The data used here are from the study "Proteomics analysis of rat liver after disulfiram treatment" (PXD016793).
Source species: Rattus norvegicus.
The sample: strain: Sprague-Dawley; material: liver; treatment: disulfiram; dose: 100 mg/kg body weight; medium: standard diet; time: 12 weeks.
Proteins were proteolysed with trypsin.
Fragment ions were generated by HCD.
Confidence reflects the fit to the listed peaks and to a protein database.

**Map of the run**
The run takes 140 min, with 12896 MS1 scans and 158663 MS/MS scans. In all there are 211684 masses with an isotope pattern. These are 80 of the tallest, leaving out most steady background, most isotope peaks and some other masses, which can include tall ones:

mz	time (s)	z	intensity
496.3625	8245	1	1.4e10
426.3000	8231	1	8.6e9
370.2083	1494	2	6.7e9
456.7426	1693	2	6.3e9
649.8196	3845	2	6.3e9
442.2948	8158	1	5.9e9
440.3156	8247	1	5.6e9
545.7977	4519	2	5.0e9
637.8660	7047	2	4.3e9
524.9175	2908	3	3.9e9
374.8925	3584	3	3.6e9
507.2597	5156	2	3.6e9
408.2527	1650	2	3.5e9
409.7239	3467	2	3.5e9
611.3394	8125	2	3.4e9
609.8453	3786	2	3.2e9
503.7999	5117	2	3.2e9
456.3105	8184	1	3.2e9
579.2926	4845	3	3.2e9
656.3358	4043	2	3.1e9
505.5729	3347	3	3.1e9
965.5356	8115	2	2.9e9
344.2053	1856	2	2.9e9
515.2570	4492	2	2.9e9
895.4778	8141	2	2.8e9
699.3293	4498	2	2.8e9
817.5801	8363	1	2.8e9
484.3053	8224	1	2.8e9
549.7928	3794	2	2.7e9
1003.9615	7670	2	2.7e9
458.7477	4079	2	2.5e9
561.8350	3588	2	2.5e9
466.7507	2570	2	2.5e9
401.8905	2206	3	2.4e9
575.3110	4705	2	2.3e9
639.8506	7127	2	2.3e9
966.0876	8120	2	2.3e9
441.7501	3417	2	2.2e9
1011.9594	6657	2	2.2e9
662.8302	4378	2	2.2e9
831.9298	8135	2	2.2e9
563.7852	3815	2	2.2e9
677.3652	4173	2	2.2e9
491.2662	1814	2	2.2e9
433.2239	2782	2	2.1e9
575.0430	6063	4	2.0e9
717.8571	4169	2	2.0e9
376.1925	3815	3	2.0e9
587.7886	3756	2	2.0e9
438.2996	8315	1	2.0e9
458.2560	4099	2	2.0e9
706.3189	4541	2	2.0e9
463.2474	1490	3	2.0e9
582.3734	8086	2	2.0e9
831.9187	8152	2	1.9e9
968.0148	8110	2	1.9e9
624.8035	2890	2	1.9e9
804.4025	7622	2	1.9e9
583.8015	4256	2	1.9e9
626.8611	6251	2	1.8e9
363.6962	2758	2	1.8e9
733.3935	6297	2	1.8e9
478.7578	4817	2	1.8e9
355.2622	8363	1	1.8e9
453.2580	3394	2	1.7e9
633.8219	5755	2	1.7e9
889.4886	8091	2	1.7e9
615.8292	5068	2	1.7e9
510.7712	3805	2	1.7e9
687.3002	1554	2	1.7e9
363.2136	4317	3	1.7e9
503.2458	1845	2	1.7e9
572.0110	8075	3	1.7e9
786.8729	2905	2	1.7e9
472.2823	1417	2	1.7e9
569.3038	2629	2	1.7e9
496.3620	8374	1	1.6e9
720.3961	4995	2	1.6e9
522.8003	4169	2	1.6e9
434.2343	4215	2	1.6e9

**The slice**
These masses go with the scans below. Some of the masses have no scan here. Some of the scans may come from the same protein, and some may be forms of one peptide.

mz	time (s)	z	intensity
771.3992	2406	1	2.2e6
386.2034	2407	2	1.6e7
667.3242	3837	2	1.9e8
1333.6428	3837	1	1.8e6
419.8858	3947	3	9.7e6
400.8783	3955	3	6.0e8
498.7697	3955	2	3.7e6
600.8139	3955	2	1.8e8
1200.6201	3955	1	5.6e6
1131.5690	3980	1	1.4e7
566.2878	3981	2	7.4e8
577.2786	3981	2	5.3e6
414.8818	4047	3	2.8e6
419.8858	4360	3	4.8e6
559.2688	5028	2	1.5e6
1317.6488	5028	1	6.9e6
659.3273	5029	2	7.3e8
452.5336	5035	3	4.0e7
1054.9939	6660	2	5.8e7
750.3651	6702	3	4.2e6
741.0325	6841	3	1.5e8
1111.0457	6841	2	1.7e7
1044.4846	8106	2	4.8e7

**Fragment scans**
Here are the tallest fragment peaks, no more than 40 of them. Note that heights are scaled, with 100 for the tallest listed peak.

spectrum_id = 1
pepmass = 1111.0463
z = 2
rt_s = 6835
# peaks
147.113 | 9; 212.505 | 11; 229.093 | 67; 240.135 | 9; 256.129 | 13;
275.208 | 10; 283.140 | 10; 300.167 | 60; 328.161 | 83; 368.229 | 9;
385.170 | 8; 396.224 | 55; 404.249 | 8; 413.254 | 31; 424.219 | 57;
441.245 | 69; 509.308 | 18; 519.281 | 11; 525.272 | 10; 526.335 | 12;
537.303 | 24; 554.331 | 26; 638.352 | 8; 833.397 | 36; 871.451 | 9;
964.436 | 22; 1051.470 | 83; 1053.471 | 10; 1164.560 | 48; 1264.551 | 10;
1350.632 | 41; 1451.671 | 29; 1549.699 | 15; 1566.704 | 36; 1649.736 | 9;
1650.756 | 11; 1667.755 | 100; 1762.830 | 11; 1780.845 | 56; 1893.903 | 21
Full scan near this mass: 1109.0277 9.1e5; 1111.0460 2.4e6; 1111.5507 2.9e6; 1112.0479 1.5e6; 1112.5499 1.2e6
Marked peaks:
147.113: y1
229.093: b3
275.208: y2
300.167: a4
328.161: b4
404.249: y3
424.219: b5-NH3
441.245: b5
519.281: y4
526.335: a6
537.303: b6-NH3
554.331: b6
638.352: b7-NH3
833.397: y7
871.451: b9
964.436: y8
1051.470: y9
1164.560: y10
1350.632: y11
1451.671: y12
1549.699: y13-NH3
1566.704: y13
1649.736: y14-H2O
1650.756: y14-NH3
1667.755: y14
1762.830: y15-H2O
1780.845: y15
1893.903: y16
Putative peptide: GGNVLITDTWISMGQEDEKK
Assignment confidence: confident, 99%
Source protein: Ornithine transcarbamylase, mitochondrial (Otc, P00481)

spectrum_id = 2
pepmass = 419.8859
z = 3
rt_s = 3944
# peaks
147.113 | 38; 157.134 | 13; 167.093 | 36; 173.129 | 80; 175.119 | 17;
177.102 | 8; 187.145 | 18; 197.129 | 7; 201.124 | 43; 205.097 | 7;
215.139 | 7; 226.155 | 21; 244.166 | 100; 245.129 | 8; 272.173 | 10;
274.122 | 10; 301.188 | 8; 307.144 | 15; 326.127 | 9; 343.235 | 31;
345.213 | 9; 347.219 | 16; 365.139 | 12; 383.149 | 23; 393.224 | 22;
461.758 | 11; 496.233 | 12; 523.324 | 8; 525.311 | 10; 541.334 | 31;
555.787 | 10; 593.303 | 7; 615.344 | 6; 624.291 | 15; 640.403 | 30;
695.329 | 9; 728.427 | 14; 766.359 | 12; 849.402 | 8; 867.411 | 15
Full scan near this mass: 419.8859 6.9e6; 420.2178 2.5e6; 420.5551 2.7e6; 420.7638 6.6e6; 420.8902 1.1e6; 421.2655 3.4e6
Marked peaks:
147.113: y1
177.102: a2
205.097: b2
226.155: y2-H2O
244.166: y2
345.213: y3
383.149: int(GMH[Carbamidomethyl])
461.758: y8²⁺
496.233: int(GMH[Carbamidomethyl]L)
555.787: y10²⁺
615.344: y6
728.427: y7
Putative peptide: FGMH[Carbamidomethyl]LQAATPK
Assignment confidence: leaning, 75%
Competing matches: another sequence or form [doubtful, 25%]
Source protein: Ornithine transcarbamylase, mitochondrial (Otc, P00481), if the peptide is right

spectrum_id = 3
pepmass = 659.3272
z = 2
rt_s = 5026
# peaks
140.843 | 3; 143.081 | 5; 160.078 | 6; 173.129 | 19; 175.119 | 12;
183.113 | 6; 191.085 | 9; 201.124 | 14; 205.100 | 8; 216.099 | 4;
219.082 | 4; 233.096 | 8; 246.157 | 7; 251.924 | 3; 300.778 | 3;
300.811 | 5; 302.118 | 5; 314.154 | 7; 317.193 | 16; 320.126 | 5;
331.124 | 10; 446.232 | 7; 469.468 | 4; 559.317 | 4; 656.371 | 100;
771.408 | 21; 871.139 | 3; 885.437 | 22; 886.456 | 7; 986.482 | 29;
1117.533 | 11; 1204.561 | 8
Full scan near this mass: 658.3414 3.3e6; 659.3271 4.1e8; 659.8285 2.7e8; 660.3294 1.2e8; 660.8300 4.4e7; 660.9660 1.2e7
Marked peaks:
143.081: int(AA)
173.129: a2
175.119: y1
183.113: b2-H2O
191.085: int(SM-CO)
201.124: b2
205.100: int(MT-CO)
216.099: int(TN)
219.082: int(SM)
233.096: int(MT)
246.157: y2
302.118: int(SMT-H2O)
314.154: b3-H2O
317.193: y3
320.126: int(SMT)
331.124: int(TND)
446.232: y4
559.317: y5
656.371: y6
771.408: y7
885.437: y8
986.482: y9
1117.533: y10
1204.561: y11
Putative peptide: LSMTNDPLEAAR
Assignment confidence: confident, 99%
Source protein: Ornithine transcarbamylase, mitochondrial (Otc, P00481)

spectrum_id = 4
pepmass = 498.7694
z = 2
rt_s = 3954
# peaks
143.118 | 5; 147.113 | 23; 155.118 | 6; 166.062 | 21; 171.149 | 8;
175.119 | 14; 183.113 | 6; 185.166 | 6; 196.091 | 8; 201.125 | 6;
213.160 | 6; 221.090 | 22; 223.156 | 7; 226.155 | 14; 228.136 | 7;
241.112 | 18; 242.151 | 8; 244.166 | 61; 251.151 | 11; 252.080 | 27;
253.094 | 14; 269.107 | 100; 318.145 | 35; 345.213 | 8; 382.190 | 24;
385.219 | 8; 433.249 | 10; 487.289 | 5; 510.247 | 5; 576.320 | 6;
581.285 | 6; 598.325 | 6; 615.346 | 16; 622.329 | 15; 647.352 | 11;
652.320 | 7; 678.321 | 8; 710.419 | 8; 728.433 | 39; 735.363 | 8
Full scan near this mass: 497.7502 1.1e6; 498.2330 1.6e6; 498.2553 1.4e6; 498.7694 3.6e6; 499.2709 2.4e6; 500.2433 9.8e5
Marked peaks:
147.113: y1
223.156: int(HL-CO)
226.155: y2-H2O
241.112: a2
242.151: int(LQ)
244.166: y2
251.151: int(HL)
269.107: b2
345.213: y3
382.190: b3
433.249: y8²⁺
487.289: y5
510.247: b4
581.285: b5
598.325: y6-NH3
615.346: y6
652.320: b6
710.419: y7-H2O
728.433: y7
735.363: b7-H2O
Putative peptide: MHLQAATPK
Assignment confidence: confident, 99%
Source protein: Ornithine transcarbamylase, mitochondrial (Otc, P00481)

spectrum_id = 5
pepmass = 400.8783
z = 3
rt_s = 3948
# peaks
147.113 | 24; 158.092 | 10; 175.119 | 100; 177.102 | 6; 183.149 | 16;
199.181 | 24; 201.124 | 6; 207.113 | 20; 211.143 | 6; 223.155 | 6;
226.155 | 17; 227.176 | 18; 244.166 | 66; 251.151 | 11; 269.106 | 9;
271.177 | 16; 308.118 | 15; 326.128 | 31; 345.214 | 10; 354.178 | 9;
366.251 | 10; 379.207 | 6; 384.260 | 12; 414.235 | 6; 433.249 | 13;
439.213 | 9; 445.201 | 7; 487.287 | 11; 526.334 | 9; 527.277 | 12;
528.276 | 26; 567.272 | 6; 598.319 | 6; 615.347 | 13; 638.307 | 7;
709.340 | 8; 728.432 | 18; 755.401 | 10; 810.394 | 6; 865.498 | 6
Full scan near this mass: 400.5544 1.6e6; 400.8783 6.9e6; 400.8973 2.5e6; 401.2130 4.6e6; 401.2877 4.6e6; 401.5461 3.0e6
Compared with scan 4, this peptide measures about 204.09 Da heavier. The two peak together, so the shorter may have broken off the longer in the ion source. Recurring here: scan 4's y1, y2, y3, y5, y6, y7 and y8²⁺.
Marked peaks:
147.113: y1
177.102: a2
226.155: y2-H2O
244.166: y2
326.128: int(GMH)
345.214: y3
379.207: int(HLQ)
433.249: y8²⁺
439.213: int(GMHL)
487.287: y5
527.277: y10²⁺
598.319: y6-NH3
615.347: y6
728.432: y7
865.498: y8
Putative peptide: FGMHLQAATPK
Assignment confidence: confident, 99%
Source protein: Ornithine transcarbamylase, mitochondrial (Otc, P00481)

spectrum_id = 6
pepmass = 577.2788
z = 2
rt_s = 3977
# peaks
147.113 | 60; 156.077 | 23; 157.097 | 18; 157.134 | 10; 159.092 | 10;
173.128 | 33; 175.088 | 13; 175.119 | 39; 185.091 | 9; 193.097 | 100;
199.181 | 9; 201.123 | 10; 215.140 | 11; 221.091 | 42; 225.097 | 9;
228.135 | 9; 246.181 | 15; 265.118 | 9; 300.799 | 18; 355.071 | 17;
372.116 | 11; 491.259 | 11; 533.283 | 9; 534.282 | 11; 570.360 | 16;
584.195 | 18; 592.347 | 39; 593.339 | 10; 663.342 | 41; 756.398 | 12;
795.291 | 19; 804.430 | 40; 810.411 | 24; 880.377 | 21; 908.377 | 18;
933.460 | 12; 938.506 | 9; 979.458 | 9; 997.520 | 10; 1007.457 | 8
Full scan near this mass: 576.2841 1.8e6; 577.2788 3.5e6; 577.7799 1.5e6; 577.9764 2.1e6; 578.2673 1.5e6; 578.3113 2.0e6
Marked peaks:
147.113: y1
193.097: a2
221.091: b2
228.135: int(NI)
246.181: y2
570.360: y5
584.195: b5
795.291: b7
880.377: a8
908.377: b8
933.460: y8
Putative peptide: GYEPDPNIVK with a sodium ion in place of a proton (+21.982 Da); the site is not settled
Assignment confidence: fairly confident, 90%
Source protein: Ornithine transcarbamylase, mitochondrial (Otc, P00481)

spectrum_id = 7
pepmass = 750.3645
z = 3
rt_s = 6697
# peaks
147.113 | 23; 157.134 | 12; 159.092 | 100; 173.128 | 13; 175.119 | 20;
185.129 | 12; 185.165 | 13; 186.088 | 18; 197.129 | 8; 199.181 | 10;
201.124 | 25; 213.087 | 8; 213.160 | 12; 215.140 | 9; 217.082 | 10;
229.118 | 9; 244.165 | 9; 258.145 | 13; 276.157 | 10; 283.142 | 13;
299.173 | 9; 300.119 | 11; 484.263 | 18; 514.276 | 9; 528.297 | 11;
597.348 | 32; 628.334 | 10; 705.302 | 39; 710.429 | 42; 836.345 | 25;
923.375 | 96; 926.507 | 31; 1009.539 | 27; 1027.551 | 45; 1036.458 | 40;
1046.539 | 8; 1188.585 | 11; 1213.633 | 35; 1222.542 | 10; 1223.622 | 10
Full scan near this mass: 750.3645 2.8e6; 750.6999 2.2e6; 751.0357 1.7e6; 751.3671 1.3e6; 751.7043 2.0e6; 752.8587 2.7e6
Marked peaks:
147.113: y1
159.092: W immonium
173.128: int(IS-CO)
185.165: int(VL-CO)
186.088: int(GQ)
197.129: int(IT-H2O)
201.124: int(IS)
213.160: int(VL)
215.140: int(IT)
217.082: int(TD)
258.145: y2-H2O
276.157: y2
299.173: b6²⁺
484.263: b5
514.276: b10²⁺
597.348: b6
705.302: y6
710.429: b7
836.345: y7
923.375: y8
926.507: b9
1009.539: b10-H2O
1027.551: b10
1036.458: y9
1213.633: b11
1222.542: y10
Putative peptide: RGGNVLITDTWISMGQEDEK
Assignment confidence: confident, 99%
Source protein: Ornithine transcarbamylase, mitochondrial (Otc, P00481)

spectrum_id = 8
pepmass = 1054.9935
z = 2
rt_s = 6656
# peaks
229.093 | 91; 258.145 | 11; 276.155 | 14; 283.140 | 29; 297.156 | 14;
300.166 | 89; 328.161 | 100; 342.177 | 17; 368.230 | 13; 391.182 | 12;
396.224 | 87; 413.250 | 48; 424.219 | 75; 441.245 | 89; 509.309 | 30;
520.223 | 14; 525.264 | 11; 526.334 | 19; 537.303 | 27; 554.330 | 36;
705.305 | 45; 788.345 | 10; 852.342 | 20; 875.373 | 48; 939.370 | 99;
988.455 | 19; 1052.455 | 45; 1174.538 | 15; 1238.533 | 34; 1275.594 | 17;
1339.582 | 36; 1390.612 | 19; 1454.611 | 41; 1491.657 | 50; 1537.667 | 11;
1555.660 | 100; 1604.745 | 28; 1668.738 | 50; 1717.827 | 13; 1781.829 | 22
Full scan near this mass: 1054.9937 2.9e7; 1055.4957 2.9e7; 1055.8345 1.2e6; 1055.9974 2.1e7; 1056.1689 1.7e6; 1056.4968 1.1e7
Against scan 1, the neutral mass is about 112.11 Da lighter. The peaks in common include scan 1's b3, b4, b5 and b6. Moved by the same mass: that scan's y8 to 852.342 (y7 here), y9 to 939.370 (y8 here), y10 to 1052.455 (y9 here), y11 to 1238.533 (y10 here), y12 to 1339.582 (y11 here).
Marked peaks:
229.093: b3
258.145: y2-H2O
276.155: y2
300.166: a4
328.161: b4
391.182: y3
413.250: a5
424.219: b5-NH3
441.245: b5
520.223: y4
526.334: a6
537.303: b6-NH3
554.330: b6
705.305: y6
788.345: y7-CH4SO
852.342: y7
875.373: y8-CH4SO
939.370: y8
988.455: y9-CH4SO
1052.455: y9
1174.538: y10-CH4SO
1238.533: y10
1339.582: y11
1390.612: y12-CH4SO
1454.611: y12
1491.657: y13-CH4SO
1555.660: y13
1604.745: y14-CH4SO
1668.738: y14
1717.827: y15-CH4SO
1781.829: y15
Putative peptide: GGNVLITDTWISM[Oxidation]GQEDEK
Assignment confidence: confident, 99%
Source protein: Ornithine transcarbamylase, mitochondrial (Otc, P00481)

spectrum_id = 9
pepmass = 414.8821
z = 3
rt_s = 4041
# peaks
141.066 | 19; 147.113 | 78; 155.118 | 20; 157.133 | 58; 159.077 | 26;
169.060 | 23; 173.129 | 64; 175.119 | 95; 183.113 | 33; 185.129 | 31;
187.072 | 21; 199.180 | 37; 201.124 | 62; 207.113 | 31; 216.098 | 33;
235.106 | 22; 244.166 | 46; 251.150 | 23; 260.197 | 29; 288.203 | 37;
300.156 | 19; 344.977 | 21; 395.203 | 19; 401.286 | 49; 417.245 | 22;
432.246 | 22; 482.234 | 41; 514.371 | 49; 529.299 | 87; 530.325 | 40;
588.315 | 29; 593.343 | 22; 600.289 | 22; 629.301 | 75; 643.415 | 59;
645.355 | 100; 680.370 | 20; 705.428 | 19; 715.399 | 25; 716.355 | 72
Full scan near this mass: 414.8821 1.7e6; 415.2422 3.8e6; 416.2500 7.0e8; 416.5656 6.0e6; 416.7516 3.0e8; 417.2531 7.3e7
Marked peaks: no assignments
Putative peptide: not identified

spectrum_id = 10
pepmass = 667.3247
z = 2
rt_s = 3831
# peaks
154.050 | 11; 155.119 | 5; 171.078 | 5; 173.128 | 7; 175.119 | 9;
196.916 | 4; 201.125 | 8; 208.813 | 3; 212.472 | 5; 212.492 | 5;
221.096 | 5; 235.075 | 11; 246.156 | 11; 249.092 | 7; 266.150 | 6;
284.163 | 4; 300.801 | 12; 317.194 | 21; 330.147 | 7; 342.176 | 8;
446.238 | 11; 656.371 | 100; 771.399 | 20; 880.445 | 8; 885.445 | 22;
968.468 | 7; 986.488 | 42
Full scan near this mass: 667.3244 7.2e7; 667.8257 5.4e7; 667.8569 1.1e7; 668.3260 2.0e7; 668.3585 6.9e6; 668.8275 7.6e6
Compared with scan 3, the neutral mass is about 16.00 Da heavier. Shared peaks include that scan's y1, y2, y3, y4, y6, y7, y8 and y9.
Marked peaks:
173.128: a2
175.119: y1
201.125: b2
221.096: int(M[Oxidation]T-CO)
235.075: int(SM[Oxidation])
246.156: y2
249.092: int(M[Oxidation]T)
284.163: b3-CH4SO
317.194: y3
330.147: b3-H2O
446.238: y4
656.371: y6
771.399: y7
885.445: y8
986.488: y9
Putative peptide: LSM[Oxidation]TNDPLEAAR
Assignment confidence: confident, 99%
Source protein: Ornithine transcarbamylase, mitochondrial (Otc, P00481)

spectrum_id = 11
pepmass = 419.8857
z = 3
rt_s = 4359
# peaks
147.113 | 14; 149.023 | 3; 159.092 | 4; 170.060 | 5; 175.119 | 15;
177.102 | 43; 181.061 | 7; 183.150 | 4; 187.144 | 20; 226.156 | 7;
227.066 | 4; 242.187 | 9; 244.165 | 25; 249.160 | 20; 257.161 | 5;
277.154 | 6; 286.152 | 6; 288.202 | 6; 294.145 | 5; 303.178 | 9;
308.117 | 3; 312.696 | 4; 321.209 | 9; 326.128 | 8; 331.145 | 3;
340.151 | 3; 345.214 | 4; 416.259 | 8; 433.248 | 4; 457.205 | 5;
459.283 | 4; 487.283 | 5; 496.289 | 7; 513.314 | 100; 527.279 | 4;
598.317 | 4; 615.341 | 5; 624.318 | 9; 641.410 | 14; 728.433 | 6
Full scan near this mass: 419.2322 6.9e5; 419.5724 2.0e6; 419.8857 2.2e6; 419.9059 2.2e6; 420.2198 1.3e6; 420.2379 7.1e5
Compared with scan 5, the neutral mass is about 57.02 Da heavier. Shared peaks include scan 5's y1, y2, y3, y5, y6, y7, y8²⁺ and y10²⁺.
Marked peaks:
147.113: y1
177.102: a1
226.156: y2-H2O
244.165: y2
326.128: int(GMH)
345.214: y3
433.248: y8²⁺
487.283: y5
527.279: y10²⁺
598.317: y6-NH3
615.341: y6
728.433: y7
Putative peptide: [Carbamidomethyl]-FGMHLQAATPK
Assignment confidence: leaning, 70%
Competing matches: another sequence or form [doubtful, 30%]
Source protein: Ornithine transcarbamylase, mitochondrial (Otc, P00481), if the peptide is right

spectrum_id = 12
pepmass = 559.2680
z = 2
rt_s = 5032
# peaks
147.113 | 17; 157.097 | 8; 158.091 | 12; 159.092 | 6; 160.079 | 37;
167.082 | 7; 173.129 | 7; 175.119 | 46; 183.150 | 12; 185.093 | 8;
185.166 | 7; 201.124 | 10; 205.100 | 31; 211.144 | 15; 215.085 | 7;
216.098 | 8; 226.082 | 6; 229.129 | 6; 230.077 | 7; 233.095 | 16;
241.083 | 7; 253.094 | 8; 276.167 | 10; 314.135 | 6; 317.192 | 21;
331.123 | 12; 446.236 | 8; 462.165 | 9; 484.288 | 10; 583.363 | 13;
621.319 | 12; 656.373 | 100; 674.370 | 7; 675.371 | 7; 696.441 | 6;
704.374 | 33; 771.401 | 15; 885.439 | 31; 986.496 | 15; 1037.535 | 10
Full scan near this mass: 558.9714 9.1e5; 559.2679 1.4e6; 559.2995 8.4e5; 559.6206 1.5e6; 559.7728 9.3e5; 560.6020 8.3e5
Compared with scan 3, the neutral mass is about 200.12 Da lighter. The two peak together, so the shorter may have broken off the longer in the ion source. The peaks in common include scan 3's y1, y3, y4, y6, y7, y8 and y9.
Marked peaks:
158.091: y1-NH3
175.119: y1
183.150: int(PL-CO)
205.100: a2
211.144: int(PL)
215.085: b2-H2O
216.098: int(TN)
229.129: y2-NH3
230.077: int(ND)
233.095: b2
317.192: y3
331.123: int(TND)
446.236: y4
462.165: b4
656.373: y6
771.401: y7
885.439: y8
986.496: y9
Putative peptide: MTNDPLEAAR
Assignment confidence: confident, 99%
Source protein: Ornithine transcarbamylase, mitochondrial (Otc, P00481)

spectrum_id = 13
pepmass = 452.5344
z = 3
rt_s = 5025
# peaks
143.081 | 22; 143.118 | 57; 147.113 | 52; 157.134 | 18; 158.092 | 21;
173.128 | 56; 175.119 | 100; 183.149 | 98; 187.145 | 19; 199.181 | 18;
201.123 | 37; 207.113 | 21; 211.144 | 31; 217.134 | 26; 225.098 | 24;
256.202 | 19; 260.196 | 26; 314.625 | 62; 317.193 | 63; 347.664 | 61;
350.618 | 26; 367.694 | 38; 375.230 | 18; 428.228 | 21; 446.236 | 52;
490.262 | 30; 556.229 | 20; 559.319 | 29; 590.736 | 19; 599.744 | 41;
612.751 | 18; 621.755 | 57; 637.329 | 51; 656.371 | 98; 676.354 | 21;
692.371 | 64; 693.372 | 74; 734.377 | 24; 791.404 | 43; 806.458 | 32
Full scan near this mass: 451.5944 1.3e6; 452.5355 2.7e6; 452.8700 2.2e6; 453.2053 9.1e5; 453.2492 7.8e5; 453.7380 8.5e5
Against scan 3, the neutral mass is about 37.94 Da heavier. Recurring here: that scan's b2, y1, y3, y4, y5 and y6.
Marked peaks:
158.092: y1-NH3
173.128: a2
175.119: y1
201.123: b2
317.193: y3
428.228: y4-H2O
446.236: y4
559.319: y5
612.751: y11-H2O²⁺
621.755: y11²⁺
656.371: y6
Putative peptide: LSMTNDPLEAAR with a calcium ion in place of two protons (+37.947 Da); the site is not settled
Assignment confidence: fairly confident, 90%
Source protein: Ornithine transcarbamylase, mitochondrial (Otc, P00481)

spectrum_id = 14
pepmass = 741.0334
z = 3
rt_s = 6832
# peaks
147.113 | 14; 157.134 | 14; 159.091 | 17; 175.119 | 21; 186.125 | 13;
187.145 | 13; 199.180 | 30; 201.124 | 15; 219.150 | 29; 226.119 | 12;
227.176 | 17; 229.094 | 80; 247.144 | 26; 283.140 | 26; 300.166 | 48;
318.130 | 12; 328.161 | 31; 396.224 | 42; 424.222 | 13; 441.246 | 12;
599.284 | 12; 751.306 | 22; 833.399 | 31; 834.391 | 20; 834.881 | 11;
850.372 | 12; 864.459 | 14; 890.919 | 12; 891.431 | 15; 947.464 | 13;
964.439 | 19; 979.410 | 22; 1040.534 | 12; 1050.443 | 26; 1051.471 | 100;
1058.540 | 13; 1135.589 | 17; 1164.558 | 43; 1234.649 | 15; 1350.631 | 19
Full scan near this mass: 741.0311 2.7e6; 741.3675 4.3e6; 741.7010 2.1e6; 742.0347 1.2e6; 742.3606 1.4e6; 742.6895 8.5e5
The same neutral mass as scan 1, in a different charge state and at about the same time. Shared peaks include scan 1's b4, b5, y1, y7, y8, y9, y10 and y11.
Marked peaks:
147.113: y1
159.091: W immonium
199.180: int(LI-CO)
201.124: int(IS)
227.176: int(LI)
229.094: b3
300.166: a4
318.130: int(TDT)
328.161: b4
424.222: b5-NH3
441.246: b5
833.399: y7
890.919: y15²⁺
947.464: y16²⁺
964.439: y8
1051.471: y9
1164.558: y10
1350.631: y11
Putative peptide: GGNVLITDTWISMGQEDEKK
Assignment confidence: confident, 99%
Source protein: Ornithine transcarbamylase, mitochondrial (Otc, P00481)

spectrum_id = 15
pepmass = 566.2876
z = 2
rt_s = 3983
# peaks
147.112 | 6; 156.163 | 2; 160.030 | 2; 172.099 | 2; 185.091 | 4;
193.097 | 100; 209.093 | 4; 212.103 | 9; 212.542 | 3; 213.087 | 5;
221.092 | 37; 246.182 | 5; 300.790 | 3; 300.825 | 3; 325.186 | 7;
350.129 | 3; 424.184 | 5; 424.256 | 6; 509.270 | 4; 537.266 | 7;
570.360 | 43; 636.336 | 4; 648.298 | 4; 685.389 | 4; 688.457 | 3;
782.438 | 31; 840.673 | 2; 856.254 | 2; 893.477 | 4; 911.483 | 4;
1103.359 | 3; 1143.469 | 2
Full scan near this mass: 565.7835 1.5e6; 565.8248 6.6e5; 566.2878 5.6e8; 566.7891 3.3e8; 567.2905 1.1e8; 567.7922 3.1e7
Compared with scan 6, the neutral mass is about 21.98 Da lighter. Shared peaks include that scan's b2, y1, y2 and y5. Moved by the same mass: that scan's y8 to 911.483.
Marked peaks:
147.112: y1
185.091: int(PD-CO)
193.097: a2
212.103: int(PN)
213.087: int(PD)
221.092: b2
246.182: y2
325.186: int(PNI)
350.129: b3
424.184: int(PDPN)
424.256: int(PNIV)
537.266: int(PDPNI)
570.360: y5
636.336: int(PDPNIV)
685.389: y6
782.438: y7
893.477: y8-H2O
911.483: y8
Putative peptide: GYEPDPNIVK
Assignment confidence: confident, 99%
Source protein: Ornithine transcarbamylase, mitochondrial (Otc, P00481)

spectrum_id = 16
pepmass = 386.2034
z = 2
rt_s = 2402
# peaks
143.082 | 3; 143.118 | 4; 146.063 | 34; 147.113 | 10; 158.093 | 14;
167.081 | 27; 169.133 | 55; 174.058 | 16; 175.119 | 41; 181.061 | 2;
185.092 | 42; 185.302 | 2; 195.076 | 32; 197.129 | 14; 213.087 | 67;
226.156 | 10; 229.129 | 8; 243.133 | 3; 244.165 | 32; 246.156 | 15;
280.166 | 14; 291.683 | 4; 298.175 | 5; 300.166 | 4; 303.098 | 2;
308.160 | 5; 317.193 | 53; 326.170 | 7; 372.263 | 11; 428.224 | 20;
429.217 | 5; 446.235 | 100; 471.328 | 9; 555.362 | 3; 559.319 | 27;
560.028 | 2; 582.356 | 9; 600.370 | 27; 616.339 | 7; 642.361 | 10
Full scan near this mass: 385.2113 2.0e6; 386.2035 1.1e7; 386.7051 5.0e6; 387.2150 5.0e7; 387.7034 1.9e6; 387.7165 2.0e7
Compared with scan 12, this peptide measures about 346.13 Da lighter. The peaks in common include scan 12's y1, y3 and y4.
Marked peaks:
143.082: int(AA)
158.093: y1-NH3
175.119: y1
185.092: a2
195.076: b2-H2O
213.087: b2
229.129: y2-NH3
243.133: int(LE)
246.156: y2
280.166: y5²⁺
298.175: a3
300.166: y3-NH3
308.160: b3-H2O
317.193: y3
326.170: b3
428.224: y4-H2O
446.235: y4
559.319: y5
Putative peptide: DPLEAAR
Assignment confidence: confident, 98%
Source protein: Ornithine transcarbamylase, mitochondrial (Otc, P00481)

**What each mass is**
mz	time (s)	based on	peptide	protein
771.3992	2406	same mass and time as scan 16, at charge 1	DPLEAAR	Otc
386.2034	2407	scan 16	DPLEAAR	Otc
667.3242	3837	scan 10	LSM[Oxidation]TNDPLEAAR	Otc
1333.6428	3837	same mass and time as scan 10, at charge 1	LSM[Oxidation]TNDPLEAAR	Otc
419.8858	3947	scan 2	FGMH[Carbamidomethyl]LQAATPK (uncertain)	Otc, if the peptide is right
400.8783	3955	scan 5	FGMHLQAATPK	Otc
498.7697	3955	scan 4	MHLQAATPK	Otc
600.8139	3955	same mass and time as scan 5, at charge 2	FGMHLQAATPK	Otc
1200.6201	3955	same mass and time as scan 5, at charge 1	FGMHLQAATPK	Otc
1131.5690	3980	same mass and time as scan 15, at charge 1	GYEPDPNIVK	Otc
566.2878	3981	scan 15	GYEPDPNIVK	Otc
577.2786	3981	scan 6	GYEPDPNIVK + a sodium ion in place of a proton (+21.982 Da) (site open)	Otc
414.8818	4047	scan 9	not assigned	-
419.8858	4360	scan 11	[Carbamidomethyl]-FGMHLQAATPK (uncertain)	Otc, if the peptide is right
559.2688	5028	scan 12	MTNDPLEAAR	Otc
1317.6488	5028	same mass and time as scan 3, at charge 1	LSMTNDPLEAAR	Otc
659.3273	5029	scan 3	LSMTNDPLEAAR	Otc
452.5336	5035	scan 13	LSMTNDPLEAAR and a calcium ion in place of two protons (+37.947 Da), position not fixed by the fragments	Otc
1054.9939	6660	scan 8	GGNVLITDTWISM[Oxidation]GQEDEK	Otc
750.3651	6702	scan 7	RGGNVLITDTWISMGQEDEK	Otc
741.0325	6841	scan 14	GGNVLITDTWISMGQEDEKK	Otc
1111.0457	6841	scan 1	GGNVLITDTWISMGQEDEKK	Otc
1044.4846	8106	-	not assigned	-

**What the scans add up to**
- Scans 1, 3, 4, 5, 6, 7, 8, 10, 12, 13, 14, 15 and 16: 9 peptides of Ornithine transcarbamylase, mitochondrial (Otc, P00481). These scans cover residues 211-231 and 244-275 of its 354 residues. Scans 2 and 11 may belong here too.